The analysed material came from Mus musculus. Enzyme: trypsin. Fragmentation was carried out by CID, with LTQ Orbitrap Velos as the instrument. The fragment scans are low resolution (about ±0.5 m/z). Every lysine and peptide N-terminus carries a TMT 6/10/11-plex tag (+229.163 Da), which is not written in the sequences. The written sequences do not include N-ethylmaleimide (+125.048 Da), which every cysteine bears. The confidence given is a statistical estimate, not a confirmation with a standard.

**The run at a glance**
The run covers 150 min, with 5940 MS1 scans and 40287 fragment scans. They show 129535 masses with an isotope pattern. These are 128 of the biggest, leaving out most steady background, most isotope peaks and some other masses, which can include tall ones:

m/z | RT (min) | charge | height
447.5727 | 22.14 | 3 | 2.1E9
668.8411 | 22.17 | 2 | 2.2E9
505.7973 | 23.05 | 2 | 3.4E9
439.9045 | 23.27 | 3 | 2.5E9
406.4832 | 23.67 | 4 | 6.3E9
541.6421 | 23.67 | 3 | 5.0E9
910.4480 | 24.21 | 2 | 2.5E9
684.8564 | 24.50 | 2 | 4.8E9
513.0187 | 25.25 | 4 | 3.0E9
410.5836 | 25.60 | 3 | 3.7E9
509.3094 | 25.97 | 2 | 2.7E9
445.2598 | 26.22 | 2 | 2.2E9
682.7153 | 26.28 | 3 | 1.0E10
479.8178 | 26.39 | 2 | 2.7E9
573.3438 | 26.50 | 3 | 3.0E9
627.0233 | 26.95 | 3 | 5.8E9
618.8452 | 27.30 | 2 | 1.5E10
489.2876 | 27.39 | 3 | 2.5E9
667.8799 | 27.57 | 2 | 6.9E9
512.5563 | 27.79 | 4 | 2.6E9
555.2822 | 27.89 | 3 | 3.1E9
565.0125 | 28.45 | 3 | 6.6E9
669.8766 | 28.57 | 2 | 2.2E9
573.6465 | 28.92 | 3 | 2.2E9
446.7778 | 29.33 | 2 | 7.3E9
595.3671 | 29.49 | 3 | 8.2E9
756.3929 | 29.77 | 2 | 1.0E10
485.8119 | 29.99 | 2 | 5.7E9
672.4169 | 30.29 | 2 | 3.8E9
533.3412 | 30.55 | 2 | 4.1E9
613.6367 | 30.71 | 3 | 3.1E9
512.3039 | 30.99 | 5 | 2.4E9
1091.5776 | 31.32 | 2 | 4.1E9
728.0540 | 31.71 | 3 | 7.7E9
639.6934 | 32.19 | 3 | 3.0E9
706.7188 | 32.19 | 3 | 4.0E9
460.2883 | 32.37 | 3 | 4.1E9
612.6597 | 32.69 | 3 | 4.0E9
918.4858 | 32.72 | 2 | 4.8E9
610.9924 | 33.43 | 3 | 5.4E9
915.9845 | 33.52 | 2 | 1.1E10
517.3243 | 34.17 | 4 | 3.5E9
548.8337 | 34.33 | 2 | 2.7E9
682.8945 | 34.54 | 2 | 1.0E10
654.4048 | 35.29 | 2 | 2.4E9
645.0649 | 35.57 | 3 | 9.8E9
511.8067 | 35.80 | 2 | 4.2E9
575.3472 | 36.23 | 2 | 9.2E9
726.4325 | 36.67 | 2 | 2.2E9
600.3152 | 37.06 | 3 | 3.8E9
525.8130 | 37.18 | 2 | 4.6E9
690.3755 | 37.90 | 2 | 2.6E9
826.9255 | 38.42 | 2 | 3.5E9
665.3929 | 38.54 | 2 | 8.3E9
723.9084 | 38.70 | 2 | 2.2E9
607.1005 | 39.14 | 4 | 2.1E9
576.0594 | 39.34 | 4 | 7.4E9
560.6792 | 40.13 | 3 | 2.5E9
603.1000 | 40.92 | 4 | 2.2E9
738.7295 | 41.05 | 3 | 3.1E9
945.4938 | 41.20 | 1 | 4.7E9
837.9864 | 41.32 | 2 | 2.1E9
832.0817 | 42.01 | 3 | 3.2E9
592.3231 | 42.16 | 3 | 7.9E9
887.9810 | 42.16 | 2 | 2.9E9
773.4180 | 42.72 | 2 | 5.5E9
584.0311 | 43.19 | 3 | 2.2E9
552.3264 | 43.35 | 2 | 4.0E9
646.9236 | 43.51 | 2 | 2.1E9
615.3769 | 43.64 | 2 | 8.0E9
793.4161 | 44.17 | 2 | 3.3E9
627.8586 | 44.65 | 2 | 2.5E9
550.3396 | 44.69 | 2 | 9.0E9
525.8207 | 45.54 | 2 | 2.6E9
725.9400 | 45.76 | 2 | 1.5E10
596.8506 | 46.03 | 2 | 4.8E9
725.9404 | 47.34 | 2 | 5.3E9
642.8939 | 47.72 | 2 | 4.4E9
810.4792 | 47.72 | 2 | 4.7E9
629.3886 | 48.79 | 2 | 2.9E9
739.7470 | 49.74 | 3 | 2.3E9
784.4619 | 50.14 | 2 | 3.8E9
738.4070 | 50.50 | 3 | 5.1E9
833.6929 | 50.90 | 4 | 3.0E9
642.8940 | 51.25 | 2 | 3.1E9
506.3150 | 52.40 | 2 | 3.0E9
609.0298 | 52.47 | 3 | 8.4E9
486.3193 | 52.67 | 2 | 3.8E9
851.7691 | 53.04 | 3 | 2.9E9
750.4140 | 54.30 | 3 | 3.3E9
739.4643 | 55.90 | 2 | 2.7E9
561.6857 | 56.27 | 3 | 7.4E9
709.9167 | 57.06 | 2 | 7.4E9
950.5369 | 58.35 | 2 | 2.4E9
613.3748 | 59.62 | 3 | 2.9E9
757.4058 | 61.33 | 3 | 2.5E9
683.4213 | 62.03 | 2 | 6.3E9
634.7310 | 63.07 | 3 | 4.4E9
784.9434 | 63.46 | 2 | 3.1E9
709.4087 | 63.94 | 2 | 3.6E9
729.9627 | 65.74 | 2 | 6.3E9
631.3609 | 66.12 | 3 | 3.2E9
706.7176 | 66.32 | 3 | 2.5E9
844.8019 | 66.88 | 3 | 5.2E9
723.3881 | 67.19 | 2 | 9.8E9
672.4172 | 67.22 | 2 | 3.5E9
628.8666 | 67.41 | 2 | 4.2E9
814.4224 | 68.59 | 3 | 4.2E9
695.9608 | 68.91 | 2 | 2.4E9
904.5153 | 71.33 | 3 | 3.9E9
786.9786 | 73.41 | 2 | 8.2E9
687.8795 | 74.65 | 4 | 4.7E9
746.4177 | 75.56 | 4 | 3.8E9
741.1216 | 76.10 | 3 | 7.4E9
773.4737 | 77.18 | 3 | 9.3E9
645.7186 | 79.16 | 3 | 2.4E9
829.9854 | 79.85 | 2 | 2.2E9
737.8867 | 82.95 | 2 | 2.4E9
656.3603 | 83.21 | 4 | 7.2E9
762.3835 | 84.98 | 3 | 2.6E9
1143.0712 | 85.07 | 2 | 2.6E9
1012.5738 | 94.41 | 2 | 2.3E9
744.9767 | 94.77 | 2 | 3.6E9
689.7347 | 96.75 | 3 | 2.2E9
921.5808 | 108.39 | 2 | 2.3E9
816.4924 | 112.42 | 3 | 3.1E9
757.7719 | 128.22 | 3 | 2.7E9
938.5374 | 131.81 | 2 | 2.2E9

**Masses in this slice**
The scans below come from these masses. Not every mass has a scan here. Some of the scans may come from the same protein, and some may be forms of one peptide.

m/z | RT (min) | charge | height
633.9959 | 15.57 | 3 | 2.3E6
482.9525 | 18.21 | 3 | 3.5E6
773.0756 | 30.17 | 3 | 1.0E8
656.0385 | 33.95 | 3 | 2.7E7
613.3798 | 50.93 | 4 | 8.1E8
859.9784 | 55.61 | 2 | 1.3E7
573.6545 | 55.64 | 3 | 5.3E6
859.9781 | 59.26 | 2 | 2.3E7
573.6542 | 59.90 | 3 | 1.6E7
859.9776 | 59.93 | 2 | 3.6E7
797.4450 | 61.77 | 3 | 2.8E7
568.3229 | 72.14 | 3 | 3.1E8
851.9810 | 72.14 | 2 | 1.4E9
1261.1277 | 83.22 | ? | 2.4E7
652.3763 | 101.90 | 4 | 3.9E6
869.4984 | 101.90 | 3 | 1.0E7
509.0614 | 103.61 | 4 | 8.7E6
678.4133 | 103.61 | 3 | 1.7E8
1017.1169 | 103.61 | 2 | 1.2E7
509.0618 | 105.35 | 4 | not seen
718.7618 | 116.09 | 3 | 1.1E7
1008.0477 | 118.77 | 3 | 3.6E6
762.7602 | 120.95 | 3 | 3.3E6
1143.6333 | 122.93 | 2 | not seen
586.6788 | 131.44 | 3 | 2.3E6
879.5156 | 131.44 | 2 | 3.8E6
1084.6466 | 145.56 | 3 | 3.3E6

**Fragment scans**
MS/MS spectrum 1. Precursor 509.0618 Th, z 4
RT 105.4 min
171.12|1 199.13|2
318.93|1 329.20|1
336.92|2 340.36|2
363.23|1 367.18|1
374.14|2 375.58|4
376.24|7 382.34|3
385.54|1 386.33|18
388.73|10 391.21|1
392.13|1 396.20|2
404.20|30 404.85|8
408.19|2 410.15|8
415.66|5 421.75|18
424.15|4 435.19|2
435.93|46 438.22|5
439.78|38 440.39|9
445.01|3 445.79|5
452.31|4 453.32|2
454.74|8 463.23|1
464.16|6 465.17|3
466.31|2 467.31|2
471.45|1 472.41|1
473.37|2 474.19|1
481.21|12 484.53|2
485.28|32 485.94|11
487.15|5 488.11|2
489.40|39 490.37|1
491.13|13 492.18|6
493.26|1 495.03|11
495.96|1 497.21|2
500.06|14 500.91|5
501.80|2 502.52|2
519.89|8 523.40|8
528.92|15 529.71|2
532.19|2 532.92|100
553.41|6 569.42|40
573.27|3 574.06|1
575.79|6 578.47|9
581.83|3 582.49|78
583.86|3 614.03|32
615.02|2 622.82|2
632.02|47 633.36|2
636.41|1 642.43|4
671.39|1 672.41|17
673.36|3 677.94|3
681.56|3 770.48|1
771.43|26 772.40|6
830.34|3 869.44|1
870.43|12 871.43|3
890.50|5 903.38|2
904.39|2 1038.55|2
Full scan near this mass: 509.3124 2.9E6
Matches: {"DLDVVVVSVAGAFRK": "99%"}
What each peak is: y1 (376.24) | y5²⁺ (404.20) | y6²⁺ (439.78) | y7²⁺ (489.40) | y8²⁺ (532.92) | y9²⁺ (582.49) | y9³⁺ (388.73) | y10²⁺ (632.02) | y10³⁺ (421.75) | y11²⁺ (681.56) | b3 (573.27) | b4 (672.41) | b5 (771.43) | b5²⁺ (386.33) | b6 (870.43) | b6²⁺ (435.93) | b7²⁺ (485.28) | b8²⁺ (528.92) | b9²⁺ (578.47) | b10²⁺ (614.03) | b11²⁺ (642.43) | b12²⁺ (677.94) | b8-H2O²⁺ (519.89) | b9-H2O²⁺ (569.42) | b4 isotope (673.36) | b5 isotope (772.40) | b6 isotope (871.43)

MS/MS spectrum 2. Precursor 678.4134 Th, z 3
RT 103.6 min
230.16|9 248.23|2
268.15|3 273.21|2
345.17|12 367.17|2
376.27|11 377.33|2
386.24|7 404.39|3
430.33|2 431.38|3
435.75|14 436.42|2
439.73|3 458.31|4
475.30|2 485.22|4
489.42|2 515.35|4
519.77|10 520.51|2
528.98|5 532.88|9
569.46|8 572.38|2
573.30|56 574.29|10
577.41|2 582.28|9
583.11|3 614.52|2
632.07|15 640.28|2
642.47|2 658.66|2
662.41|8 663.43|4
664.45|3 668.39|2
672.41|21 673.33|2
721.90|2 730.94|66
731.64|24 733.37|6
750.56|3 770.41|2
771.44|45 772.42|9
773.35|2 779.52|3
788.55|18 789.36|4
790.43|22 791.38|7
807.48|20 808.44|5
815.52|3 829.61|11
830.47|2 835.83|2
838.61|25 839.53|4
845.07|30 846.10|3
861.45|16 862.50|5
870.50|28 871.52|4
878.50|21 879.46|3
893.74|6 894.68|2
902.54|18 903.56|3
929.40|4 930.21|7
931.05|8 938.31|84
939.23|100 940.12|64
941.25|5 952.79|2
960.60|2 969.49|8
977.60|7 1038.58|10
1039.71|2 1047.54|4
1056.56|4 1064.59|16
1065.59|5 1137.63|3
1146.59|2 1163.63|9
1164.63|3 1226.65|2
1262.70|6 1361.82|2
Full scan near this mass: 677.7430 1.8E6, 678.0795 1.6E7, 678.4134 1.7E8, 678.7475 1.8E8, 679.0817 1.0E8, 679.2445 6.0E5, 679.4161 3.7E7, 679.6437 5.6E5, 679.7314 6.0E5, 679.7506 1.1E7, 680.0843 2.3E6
Same neutral mass as scan 1, in a different charge state, but 2 min earlier. Shared peaks include that scan's b8²⁺, y1, y5²⁺, y6²⁺, y7²⁺, y8²⁺, y9²⁺ and y10²⁺.
Matches: {"DLDVVVVSVAGAFRK": "99%"}
What each peak is: y1 (376.27) | y4 (750.56) | y5 (807.48) | y5²⁺ (404.39) | y6 (878.50) | y6²⁺ (439.73) | y7 (977.60) | y7²⁺ (489.42) | y8 (1064.59) | y8²⁺ (532.88) | y9 (1163.63) | y9²⁺ (582.28) | y10 (1262.70) | y10²⁺ (632.07) | y11 (1361.82) | y12²⁺ (730.94) | y13²⁺ (788.55) | y14²⁺ (845.07) | b1 (345.17) | b2 (458.31) | b3 (573.30) | b4 (672.41) | b5 (771.44) | b6 (870.50) | b6²⁺ (435.75) | b7 (969.49) | b8 (1056.56) | b8²⁺ (528.98) | b14²⁺ (829.61) | y2-NH3 (515.35) | y3-NH3 (662.41) | y5-NH3 (790.43) | y6-NH3 (861.45) | y7-NH3 (960.60) | b8-H2O (1038.58) | b8-H2O²⁺ (519.77) | b9-H2O (1137.63) | b9-H2O²⁺ (569.46) | a2 (430.33) | y1 isotope (377.33) | b3 isotope (574.29) | y3-NH3 isotope (663.43) | b4 isotope (673.33) | b5 isotope (772.42) | y5-NH3 isotope (791.38) | y5 isotope (808.44) | y6-NH3 isotope (862.50) | b6 isotope (871.52) | y6 isotope (879.46) | b8-H2O isotope (1039.71) | y8 isotope (1065.59) | y9 isotope (1164.63)

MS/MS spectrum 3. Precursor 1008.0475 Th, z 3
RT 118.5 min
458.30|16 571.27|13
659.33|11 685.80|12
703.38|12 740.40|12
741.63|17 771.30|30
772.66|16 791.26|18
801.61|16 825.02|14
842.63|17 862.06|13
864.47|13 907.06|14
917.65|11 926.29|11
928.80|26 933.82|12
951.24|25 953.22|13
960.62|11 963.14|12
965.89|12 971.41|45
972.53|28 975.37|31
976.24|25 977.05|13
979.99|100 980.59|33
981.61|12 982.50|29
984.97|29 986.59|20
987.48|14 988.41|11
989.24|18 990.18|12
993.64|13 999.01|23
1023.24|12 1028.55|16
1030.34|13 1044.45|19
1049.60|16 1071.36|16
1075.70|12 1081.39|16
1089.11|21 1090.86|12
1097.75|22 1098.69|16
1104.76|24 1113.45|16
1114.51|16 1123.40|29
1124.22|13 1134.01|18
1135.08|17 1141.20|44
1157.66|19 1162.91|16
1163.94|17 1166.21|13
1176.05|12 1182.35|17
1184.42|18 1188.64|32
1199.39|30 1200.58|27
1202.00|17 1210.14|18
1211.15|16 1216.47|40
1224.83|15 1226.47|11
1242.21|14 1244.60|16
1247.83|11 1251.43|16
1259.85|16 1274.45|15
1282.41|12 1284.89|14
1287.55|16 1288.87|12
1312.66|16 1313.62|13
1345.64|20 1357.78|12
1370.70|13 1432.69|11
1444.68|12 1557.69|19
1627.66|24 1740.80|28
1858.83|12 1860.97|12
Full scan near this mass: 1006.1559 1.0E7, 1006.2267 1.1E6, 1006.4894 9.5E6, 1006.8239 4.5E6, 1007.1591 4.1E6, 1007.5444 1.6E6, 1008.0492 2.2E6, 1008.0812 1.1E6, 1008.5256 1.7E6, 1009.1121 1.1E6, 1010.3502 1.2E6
Matches: unidentified

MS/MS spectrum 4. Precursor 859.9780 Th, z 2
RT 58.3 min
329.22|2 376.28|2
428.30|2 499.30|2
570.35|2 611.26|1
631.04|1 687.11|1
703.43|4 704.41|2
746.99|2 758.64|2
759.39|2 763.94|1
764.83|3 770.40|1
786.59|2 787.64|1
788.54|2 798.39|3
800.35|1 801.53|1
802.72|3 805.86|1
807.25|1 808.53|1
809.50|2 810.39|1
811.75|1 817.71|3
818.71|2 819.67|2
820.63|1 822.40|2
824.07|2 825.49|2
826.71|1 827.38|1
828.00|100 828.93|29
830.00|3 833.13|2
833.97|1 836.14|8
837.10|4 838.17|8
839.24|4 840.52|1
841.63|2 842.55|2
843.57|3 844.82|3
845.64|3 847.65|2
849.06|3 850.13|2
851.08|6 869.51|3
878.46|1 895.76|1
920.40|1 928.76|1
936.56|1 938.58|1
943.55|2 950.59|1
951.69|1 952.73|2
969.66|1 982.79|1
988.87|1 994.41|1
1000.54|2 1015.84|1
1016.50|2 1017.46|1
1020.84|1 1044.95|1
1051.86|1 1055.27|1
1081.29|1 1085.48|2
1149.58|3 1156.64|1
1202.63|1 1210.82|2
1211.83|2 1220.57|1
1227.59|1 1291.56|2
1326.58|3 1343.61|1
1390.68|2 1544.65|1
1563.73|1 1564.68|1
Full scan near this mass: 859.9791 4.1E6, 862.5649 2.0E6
Matches: {"VVAACAM(+15.99)PVMK": "90%"}
What each peak is: y4 (703.43) | y7 (1149.58) | b2 (428.30) | b4 (570.35) | b5 (798.39) | b6 (869.51) | b7 (1016.50) | parent-H2O²⁺ (851.08) | y4 isotope (704.41) | b7 isotope (1017.46)

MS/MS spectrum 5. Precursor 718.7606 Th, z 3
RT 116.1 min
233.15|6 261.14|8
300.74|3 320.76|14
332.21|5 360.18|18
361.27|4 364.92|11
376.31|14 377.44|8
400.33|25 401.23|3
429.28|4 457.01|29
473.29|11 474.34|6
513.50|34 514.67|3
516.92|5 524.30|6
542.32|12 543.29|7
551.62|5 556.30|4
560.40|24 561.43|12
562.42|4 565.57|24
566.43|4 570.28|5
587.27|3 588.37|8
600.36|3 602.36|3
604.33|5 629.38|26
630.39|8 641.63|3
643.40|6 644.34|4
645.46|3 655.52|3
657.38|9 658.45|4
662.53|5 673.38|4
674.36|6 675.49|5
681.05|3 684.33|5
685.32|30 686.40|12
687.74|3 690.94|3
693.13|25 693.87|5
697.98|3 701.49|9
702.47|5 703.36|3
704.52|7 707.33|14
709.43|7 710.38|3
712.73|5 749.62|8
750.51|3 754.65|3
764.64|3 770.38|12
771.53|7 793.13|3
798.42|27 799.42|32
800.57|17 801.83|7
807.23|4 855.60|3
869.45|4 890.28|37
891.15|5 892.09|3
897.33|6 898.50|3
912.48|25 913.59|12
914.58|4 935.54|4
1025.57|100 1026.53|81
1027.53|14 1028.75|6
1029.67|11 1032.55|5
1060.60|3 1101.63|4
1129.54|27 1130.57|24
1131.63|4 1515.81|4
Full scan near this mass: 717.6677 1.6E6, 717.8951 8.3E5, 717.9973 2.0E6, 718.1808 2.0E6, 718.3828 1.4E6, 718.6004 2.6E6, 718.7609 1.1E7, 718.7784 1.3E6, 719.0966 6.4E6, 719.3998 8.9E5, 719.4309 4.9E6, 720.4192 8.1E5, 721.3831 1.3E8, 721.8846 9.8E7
Matches: {"EQLQALIPYVLN(-17.03)PSK": "70%"}
What each peak is: y1 (376.31) | y3 (560.40) | y4 (657.38) | y5 (770.38) | y6 (869.45) | y7 (1032.55) | y7²⁺ (516.92) | y8 (1129.54) | y8²⁺ (565.57) | b3 (600.36) | b4²⁺ (364.92) | b5 (799.42) | b5²⁺ (400.33) | b6 (912.48) | b7 (1025.57) | b7²⁺ (513.50) | b9²⁺ (643.40) | b10²⁺ (693.13) | b12²⁺ (798.42) | b14²⁺ (890.28) | y3-H2O (542.32) | y4 isotope (658.45) | y5 isotope (771.53) | b5 isotope (800.57) | b6 isotope (913.59) | b7 isotope (1026.53) | y8 isotope (1130.57)

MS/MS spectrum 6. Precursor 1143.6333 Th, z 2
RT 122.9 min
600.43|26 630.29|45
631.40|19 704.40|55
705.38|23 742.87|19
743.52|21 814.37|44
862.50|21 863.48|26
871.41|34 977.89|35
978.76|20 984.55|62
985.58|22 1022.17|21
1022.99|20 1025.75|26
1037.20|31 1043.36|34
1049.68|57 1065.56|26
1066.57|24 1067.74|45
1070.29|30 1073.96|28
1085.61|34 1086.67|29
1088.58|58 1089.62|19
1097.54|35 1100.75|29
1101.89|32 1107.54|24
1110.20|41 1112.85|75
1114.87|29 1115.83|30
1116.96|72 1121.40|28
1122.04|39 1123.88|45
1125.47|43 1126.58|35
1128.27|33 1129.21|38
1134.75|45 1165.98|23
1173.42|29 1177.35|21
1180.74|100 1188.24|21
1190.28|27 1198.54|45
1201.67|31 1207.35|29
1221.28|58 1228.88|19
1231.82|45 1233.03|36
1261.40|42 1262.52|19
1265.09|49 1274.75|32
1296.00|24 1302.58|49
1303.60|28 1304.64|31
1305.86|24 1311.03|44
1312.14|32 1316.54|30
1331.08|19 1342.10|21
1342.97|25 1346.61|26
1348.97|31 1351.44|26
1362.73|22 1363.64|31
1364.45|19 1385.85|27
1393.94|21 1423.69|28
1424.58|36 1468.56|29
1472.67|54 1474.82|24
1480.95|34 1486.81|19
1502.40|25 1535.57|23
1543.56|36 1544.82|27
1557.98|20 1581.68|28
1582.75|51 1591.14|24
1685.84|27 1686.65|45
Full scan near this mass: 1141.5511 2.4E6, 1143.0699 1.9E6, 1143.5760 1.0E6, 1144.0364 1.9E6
Matches: {"ALSEIAGITLPYDTLD(-18.01)QVR": "35%"}
What each peak is: y9 (1088.58) | y10 (1201.67) | y11 (1302.58) | y13 (1472.67) | b4 (630.29) | b5 (743.52) | b6 (814.37) | b7 (871.41) | b8 (984.55) | b9 (1085.61) | parent-H2O²⁺ (1134.75) | b4 isotope (631.40) | b8 isotope (985.58) | b9 isotope (1086.67) | y9 isotope (1089.62) | y11 isotope (1303.60)

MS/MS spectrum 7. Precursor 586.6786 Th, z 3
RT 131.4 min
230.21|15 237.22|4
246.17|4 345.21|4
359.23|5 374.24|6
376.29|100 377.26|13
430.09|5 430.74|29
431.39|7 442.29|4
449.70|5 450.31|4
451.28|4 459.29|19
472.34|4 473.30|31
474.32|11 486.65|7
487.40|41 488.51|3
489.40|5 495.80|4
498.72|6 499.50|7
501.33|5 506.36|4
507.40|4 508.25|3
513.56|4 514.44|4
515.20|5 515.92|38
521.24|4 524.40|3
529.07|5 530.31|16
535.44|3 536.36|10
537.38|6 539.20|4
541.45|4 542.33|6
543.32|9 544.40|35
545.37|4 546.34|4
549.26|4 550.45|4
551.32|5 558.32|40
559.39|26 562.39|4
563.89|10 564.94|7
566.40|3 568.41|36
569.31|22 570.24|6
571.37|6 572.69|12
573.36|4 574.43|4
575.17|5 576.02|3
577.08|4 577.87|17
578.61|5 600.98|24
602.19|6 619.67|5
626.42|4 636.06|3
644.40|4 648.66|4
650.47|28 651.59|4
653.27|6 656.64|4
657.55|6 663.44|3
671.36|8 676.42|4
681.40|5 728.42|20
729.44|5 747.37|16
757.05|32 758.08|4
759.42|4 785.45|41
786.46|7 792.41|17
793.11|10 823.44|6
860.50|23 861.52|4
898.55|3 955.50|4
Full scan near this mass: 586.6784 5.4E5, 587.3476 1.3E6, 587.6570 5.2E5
Matches: {"M(+15.99)DALALLGGLVNVAR": "99%"}
What each peak is: y2 (246.17) | y3 (345.21) | y4 (459.29) | y4²⁺ (230.21) | y5 (558.32) | y6 (671.36) | y7 (728.42) | y8 (785.45) | y9 (898.55) | b4 (676.42) | b5 (747.37) | b6 (860.50) | b6²⁺ (430.74) | b7²⁺ (487.40) | b8²⁺ (515.92) | b9²⁺ (544.40) | b10²⁺ (600.98) | b11²⁺ (650.47) | b13²⁺ (757.05) | b14²⁺ (792.41) | y8 isotope (786.46) | b6 isotope (861.52)

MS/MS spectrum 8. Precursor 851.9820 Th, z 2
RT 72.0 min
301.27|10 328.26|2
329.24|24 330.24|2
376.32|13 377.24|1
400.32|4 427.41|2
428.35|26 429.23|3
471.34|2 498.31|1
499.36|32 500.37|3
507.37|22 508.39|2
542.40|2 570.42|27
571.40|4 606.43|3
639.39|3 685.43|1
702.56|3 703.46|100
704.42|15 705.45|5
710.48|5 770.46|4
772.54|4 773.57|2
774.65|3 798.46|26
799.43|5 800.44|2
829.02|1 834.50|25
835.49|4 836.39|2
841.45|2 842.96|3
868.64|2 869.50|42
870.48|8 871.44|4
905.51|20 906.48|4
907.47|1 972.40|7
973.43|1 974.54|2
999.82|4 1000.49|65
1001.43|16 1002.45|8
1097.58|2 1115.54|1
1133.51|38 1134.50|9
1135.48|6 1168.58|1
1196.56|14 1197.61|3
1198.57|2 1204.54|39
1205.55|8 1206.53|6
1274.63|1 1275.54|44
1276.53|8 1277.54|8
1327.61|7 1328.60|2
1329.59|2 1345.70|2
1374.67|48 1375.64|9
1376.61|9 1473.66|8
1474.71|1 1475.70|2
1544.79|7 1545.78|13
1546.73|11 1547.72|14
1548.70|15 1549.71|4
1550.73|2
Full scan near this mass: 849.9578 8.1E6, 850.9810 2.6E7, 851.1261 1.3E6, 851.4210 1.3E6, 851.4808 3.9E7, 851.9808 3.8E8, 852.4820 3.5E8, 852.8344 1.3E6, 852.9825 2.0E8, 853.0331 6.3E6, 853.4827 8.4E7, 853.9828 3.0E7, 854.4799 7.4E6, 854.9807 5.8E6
Relative to scan 4, this peptide measures about 15.99 Da lighter. The peaks in common include that scan's b2, b4, b5, b6 and y4. Moved by the same mass: that scan's b7 to 1000.49, y7 to 1133.51.
Matches: {"VVAACAMPVMK": "99%"}
What each peak is: y1 (376.32) | y2 (507.37) | y3 (606.43) | y4 (703.46) | y5 (834.50) | y6 (905.51) | y7 (1133.51) | y8 (1204.54) | y9 (1275.54) | y10 (1374.67) | b1 (329.24) | b2 (428.35) | b3 (499.36) | b4 (570.42) | b5 (798.46) | b6 (869.50) | b7 (1000.49) | b8 (1097.58) | b9 (1196.56) | b10 (1327.61) | y4-H2O (685.43) | a1 (301.27) | a2 (400.32) | a3 (471.34) | a5 (770.46) | a6 (841.45) | parent-H2O²⁺ (842.96) | y1 isotope (377.24) | b2 isotope (429.23) | b3 isotope (500.37) | y2 isotope (508.39) | b4 isotope (571.40) | y4 isotope (704.42) | b5 isotope (799.43) | y5 isotope (835.49) | b6 isotope (870.48) | y6 isotope (906.48) | b7 isotope (1001.43) | y7 isotope (1134.50) | b9 isotope (1197.61) | y8 isotope (1205.55) | y9 isotope (1276.53) | b10 isotope (1328.60) | y10 isotope (1375.64)

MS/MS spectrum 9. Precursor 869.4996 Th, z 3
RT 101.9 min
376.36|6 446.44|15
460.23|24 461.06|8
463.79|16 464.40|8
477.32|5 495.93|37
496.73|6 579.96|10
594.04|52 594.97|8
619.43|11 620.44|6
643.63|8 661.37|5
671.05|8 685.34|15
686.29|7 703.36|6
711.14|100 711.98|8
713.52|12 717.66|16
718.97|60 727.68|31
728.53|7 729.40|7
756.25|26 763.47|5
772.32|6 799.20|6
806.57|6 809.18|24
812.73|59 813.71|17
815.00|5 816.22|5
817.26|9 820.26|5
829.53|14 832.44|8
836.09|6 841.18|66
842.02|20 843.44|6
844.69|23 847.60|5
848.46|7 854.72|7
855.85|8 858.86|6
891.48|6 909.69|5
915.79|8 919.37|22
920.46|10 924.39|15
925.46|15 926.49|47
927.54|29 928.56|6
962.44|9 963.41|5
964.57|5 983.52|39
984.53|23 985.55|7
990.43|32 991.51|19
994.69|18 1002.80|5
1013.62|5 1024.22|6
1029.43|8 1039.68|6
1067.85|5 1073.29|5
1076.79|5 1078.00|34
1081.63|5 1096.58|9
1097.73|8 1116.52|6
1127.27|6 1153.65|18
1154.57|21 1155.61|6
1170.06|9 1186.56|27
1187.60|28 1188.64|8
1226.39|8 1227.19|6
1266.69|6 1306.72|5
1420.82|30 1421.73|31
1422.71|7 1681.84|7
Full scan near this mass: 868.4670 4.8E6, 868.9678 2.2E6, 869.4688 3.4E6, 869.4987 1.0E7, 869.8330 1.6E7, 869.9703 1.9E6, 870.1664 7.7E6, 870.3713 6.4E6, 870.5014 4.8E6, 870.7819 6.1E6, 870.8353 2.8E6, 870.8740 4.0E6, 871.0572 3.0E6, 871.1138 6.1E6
Matches: {"AVGCPHAPVPGLGLGPPLGWK": "99%"}
What each peak is: y1 (376.36) | y3 (619.43) | y5 (829.53) | y6 (926.49) | y6²⁺ (463.79) | y7 (983.52) | y8 (1096.58) | y9 (1153.65) | y10 (1266.69) | y12 (1420.82) | y12²⁺ (711.14) | y14²⁺ (809.18) | y15²⁺ (844.69) | y18³⁺ (717.66) | b4 (685.34) | b6 (919.37) | b6²⁺ (460.23) | b7 (990.43) | b7²⁺ (495.93) | b9 (1186.56) | b9²⁺ (594.04) | b12²⁺ (727.68) | b13²⁺ (756.25) | b14²⁺ (812.73) | b15²⁺ (841.18) | b18²⁺ (994.69) | y11-NH3 (1306.72) | a7 (962.44) | b15-H2O²⁺ or b15-NH3²⁺ (832.44) | y3 isotope (620.44) | b4 isotope (686.29) | b6 isotope (920.46) | y6 isotope (927.54) | y7 isotope (984.53) | b7 isotope (991.51) | y8 isotope (1097.73) | y12 isotope (1421.73)

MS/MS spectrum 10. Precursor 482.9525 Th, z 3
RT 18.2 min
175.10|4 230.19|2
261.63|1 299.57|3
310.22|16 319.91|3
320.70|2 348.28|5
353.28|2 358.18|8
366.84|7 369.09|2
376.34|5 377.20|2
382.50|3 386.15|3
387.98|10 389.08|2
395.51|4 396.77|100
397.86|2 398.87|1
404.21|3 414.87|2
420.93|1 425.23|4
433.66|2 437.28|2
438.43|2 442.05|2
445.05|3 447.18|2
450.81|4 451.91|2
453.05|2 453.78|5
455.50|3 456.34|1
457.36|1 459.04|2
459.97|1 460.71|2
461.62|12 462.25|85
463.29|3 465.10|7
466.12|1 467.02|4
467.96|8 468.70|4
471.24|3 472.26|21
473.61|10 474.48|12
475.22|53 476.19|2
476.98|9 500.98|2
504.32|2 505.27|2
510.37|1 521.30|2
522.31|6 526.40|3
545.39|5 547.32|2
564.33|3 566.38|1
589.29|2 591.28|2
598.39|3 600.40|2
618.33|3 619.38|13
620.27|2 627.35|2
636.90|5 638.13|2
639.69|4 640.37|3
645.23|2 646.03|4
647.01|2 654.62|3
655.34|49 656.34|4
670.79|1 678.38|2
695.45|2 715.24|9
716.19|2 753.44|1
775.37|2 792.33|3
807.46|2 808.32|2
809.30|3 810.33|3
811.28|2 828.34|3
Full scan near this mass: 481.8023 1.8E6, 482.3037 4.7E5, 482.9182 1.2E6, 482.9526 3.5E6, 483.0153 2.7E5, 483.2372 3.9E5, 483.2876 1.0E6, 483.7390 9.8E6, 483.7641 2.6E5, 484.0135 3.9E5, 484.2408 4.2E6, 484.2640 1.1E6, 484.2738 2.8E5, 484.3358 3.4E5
Matches: {"QPAEPPGPLRR": "99%"}
What each peak is: y1 (175.10) | y5 (598.39) | y7²⁺ (396.77) | y8²⁺ (461.62) | b1 (358.18) | b3 (526.40) | b4 (655.34) | parent-H2O³⁺ (476.98) | b4 isotope (656.34)

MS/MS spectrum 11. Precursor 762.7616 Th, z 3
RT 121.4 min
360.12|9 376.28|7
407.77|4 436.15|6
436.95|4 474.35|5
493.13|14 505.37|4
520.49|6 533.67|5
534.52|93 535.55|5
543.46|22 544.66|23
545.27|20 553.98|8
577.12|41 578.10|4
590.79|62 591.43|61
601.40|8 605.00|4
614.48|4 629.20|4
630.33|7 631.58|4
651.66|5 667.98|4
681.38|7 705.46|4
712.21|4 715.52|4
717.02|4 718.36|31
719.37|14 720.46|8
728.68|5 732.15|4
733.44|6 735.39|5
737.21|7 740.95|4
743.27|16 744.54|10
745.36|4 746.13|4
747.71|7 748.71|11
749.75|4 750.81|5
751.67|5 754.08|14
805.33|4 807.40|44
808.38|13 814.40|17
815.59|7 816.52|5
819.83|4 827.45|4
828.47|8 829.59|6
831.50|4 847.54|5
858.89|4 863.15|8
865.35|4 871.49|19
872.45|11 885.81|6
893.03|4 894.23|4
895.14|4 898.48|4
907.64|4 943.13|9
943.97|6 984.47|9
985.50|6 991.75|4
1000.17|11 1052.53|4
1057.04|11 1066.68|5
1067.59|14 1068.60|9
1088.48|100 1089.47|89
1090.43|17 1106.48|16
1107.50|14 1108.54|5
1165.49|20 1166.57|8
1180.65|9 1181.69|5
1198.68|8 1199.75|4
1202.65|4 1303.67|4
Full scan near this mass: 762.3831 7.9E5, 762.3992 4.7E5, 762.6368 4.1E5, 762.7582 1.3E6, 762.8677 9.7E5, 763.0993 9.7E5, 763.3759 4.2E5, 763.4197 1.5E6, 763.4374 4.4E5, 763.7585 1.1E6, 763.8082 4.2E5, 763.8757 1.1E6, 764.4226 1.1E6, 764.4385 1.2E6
Matches: no peptide assigned

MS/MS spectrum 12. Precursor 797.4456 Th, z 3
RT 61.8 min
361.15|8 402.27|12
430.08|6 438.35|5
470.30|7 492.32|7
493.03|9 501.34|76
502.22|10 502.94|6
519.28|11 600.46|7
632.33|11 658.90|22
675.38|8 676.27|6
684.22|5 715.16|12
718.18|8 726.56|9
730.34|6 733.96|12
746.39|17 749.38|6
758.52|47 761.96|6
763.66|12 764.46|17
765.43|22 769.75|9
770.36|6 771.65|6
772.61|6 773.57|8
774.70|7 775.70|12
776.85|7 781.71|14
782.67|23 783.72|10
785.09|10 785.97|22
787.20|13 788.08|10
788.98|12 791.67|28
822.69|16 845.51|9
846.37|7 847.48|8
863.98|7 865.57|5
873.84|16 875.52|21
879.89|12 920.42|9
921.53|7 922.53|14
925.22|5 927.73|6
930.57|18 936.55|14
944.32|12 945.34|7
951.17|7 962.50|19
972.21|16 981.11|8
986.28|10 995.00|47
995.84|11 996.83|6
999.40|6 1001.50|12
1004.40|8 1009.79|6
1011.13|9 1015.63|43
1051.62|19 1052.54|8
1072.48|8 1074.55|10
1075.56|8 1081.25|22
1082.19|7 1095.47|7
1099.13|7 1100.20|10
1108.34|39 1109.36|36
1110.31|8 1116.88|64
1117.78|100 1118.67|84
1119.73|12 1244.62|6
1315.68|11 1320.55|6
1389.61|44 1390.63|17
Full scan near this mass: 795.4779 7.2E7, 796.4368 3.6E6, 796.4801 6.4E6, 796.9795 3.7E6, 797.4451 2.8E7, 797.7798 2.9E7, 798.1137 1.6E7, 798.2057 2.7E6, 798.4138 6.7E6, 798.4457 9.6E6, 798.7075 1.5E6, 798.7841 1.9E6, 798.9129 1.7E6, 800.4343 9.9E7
Matches: {"MSALNESLAQDKLELNR": "99%"}
What each peak is: y3 (402.27) | y6 (1001.50) | y7 (1116.88) | y8 (1244.62) | y9 (1315.68) | y10²⁺ (715.16) | y11²⁺ (758.52) | y13²⁺ (879.89) | y14²⁺ (936.55) | y15²⁺ (972.21) | y16²⁺ (1015.63) | b1 (361.15) | b3 (519.28) | b4 (632.33) | b5 (746.39) | b6 (875.52) | b7 (962.50) | b11 (1389.61) | b12²⁺ (873.84) | b13²⁺ (930.57) | b14²⁺ (995.00) | b15²⁺ (1051.62) | b16²⁺ (1108.34) | b14-H2O²⁺ (986.28) | a6 (847.48) | y6²⁺ or b3-H2O (501.34) | parent-H2O³⁺ (791.67) | b11 isotope (1390.63)

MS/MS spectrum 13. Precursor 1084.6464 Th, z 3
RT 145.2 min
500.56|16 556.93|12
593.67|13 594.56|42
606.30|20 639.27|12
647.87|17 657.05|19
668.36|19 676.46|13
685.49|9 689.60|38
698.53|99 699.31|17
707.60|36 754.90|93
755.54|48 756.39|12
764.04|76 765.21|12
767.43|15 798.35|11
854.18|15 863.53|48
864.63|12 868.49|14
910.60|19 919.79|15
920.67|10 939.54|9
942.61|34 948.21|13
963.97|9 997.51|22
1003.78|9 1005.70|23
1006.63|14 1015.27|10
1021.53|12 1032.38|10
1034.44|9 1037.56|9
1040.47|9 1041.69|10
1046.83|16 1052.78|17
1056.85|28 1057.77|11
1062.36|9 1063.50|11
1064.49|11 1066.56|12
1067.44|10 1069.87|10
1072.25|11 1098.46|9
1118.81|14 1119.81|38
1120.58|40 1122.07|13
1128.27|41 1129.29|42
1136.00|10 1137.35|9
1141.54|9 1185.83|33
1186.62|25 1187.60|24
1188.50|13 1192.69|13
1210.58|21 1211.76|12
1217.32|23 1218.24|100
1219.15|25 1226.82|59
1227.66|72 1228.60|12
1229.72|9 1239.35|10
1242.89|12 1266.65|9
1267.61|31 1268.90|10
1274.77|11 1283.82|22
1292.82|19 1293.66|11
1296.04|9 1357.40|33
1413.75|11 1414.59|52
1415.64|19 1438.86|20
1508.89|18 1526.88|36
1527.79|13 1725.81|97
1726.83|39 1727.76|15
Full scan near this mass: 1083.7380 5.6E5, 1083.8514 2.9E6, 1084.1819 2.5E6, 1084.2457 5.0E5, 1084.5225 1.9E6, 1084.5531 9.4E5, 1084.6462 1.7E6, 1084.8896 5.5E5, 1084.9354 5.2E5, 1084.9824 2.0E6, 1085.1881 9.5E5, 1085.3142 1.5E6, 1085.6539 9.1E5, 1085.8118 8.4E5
Matches: {"LKLGEIVTTIPTIGFNVETVEYK": "99%"}
What each peak is: y3 (668.36) | y4 (767.43) | y5 (868.49) | y6 (997.51) | y8 (1210.58) | y10 (1414.59) | y13 (1725.81) | y13²⁺ (863.53) | b6²⁺ (556.93) | b8²⁺ (657.05) | b9 (1413.75) | b9²⁺ (707.60) | b10 (1526.88) | b14²⁺ (948.21) | b17²⁺ (1128.27) | b18²⁺ (1192.69) | b20²⁺ (1292.82) | b22²⁺ (1438.86) | b10-H2O (1508.89) | b20-H2O²⁺ (1283.82) | b10²⁺ or y11²⁺ (764.04) | b13²⁺ or y14²⁺ (919.79) | b15²⁺ or y16²⁺ (1021.53) | b21²⁺ or y9 (1357.40) | y10 isotope (1415.64) | y13 isotope (1726.83)

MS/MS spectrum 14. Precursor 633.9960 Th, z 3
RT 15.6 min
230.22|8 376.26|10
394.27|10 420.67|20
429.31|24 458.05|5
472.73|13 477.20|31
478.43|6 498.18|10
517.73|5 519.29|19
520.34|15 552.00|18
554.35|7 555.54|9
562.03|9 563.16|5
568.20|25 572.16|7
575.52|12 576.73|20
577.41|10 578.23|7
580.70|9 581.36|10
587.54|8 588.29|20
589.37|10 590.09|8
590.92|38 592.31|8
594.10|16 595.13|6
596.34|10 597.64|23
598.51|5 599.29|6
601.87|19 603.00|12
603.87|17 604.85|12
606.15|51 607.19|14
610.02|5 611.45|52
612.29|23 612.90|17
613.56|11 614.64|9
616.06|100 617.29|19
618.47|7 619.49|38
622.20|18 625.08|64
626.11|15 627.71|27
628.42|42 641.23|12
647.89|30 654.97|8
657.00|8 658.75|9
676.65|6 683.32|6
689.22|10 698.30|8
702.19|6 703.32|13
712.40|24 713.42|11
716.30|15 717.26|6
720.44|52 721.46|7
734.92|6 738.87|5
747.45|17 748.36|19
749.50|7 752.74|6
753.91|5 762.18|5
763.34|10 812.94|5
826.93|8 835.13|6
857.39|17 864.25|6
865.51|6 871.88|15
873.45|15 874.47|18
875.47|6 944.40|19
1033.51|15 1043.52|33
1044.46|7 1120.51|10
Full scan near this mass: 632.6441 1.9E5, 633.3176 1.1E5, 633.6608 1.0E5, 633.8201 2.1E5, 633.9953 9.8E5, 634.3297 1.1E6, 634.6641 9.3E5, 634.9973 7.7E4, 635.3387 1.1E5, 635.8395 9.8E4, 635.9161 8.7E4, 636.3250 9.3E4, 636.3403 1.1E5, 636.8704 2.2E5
Matches: {"TQEQCVHNETK": "99%"}
What each peak is: y1 (376.26) | y2 (477.20) | y3 (606.15) | y4 (720.44) | y5 (857.39) | y5²⁺ (429.31) | y8²⁺ (657.00) | b3 (588.29) | b4 (716.30) | b5 (944.40) | b5²⁺ (472.73) | b6 (1043.52) | b7²⁺ (590.92) | b4-H2O (698.30) | b8²⁺ or y8-H2O²⁺ (647.89) | y4-NH3 or b9-H2O²⁺ (703.32) | b9²⁺ or y9-H2O²⁺ (712.40) | b3 isotope (589.37) | y3 isotope (607.19) | b4 isotope (717.26) | b6 isotope (1044.46)

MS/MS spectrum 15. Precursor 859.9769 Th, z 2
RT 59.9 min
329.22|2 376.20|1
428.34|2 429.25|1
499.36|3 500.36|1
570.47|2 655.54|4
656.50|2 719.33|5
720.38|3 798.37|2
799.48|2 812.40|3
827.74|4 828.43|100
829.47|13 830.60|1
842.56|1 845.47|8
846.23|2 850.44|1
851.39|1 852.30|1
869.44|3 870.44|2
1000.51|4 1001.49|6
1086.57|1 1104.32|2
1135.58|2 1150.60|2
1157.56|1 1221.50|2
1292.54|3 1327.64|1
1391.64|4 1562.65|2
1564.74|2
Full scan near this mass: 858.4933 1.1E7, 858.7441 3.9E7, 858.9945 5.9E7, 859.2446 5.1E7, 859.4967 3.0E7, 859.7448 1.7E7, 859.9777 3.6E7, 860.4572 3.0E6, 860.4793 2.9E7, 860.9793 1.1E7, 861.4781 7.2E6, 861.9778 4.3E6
Same precursor as scan 4, but 2 min later. A modification may sit on another residue here, which would move the fragments between the two sites. Shared peaks include scan 4's b2, b4 and b6.
Matches: {"VVAACAMPVM(+15.99)K": "90%"}
What each peak is: y4 (719.33) | b1 (329.22) | b2 (428.34) | b3 (499.36) | b4 (570.47) | b6 (869.44) | b7 (1000.51) | b3 isotope (500.36)

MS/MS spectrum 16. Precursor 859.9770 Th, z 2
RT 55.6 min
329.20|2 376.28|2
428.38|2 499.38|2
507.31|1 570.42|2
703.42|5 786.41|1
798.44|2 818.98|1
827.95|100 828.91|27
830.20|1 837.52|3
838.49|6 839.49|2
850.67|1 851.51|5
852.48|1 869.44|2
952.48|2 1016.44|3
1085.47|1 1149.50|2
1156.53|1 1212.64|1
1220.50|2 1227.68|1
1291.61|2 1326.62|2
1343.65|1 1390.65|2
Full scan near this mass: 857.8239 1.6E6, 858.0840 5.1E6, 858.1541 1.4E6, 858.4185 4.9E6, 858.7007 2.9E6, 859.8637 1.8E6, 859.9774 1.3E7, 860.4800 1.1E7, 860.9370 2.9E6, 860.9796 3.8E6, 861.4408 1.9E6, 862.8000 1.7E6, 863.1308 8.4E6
Same precursor as scan 4, but 3 min earlier. The peaks in common include scan 4's b4, b5, b6, b7 and y4.
Matches: {"VVAACAM(+15.99)PVMK": "99%"}
What each peak is: y1 (376.28) | y2 (507.31) | y4 (703.42) | y9 (1291.61) | y10 (1390.65) | b4 (570.42) | b5 (798.44) | b6 (869.44) | b7 (1016.44) | b9 (1212.64) | b10 (1343.65)

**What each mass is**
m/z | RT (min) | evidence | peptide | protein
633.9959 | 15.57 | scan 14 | TQEQCVHNETK | Opa1
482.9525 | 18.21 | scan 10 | QPAEPPGPLRR | Tns1
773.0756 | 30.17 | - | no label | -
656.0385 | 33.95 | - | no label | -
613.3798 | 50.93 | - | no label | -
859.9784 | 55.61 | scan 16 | VVAACAM(+15.99)PVMK | Ndufs1
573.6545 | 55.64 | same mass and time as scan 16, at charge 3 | VVAACAM(+15.99)PVMK | Ndufs1
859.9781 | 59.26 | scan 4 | VVAACAM(+15.99)PVMK | Ndufs1
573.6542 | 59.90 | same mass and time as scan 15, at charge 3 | VVAACAMPVM(+15.99)K | Ndufs1
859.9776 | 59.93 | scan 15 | VVAACAMPVM(+15.99)K | Ndufs1
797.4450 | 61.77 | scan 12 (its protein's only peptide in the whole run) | MSALNESLAQDKLELNR | Crocc (rests on one peptide)
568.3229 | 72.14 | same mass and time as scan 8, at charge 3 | VVAACAMPVMK | Ndufs1
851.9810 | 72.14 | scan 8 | VVAACAMPVMK | Ndufs1
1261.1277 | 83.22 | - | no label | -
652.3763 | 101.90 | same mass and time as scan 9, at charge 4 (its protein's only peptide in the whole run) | AVGCPHAPVPGLGLGPPLGWK | St7l (rests on one peptide)
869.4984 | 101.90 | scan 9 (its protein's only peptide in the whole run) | AVGCPHAPVPGLGLGPPLGWK | St7l (rests on one peptide)
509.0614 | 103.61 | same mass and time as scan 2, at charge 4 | DLDVVVVSVAGAFRK | Atl3
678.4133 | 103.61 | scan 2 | DLDVVVVSVAGAFRK | Atl3
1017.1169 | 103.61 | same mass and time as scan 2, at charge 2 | DLDVVVVSVAGAFRK | Atl3
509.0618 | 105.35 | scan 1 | DLDVVVVSVAGAFRK | Atl3
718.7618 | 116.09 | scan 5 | EQLQALIPYVLN(-17.03)PSK (uncertain) | Atl3, if the peptide is right
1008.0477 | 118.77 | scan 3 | no label | -
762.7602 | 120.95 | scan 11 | no label | -
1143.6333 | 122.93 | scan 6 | ALSEIAGITLPYDTLD(-18.01)QVR (only a guess) | Ndufs1, if the peptide is right
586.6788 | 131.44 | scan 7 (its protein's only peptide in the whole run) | M(+15.99)DALALLGGLVNVAR | Paqr4 (rests on one peptide)
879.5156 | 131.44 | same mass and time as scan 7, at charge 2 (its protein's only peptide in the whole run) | M(+15.99)DALALLGGLVNVAR | Paqr4 (rests on one peptide)
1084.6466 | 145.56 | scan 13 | LKLGEIVTTIPTIGFNVETVEYK | Arf1 (or a close relative)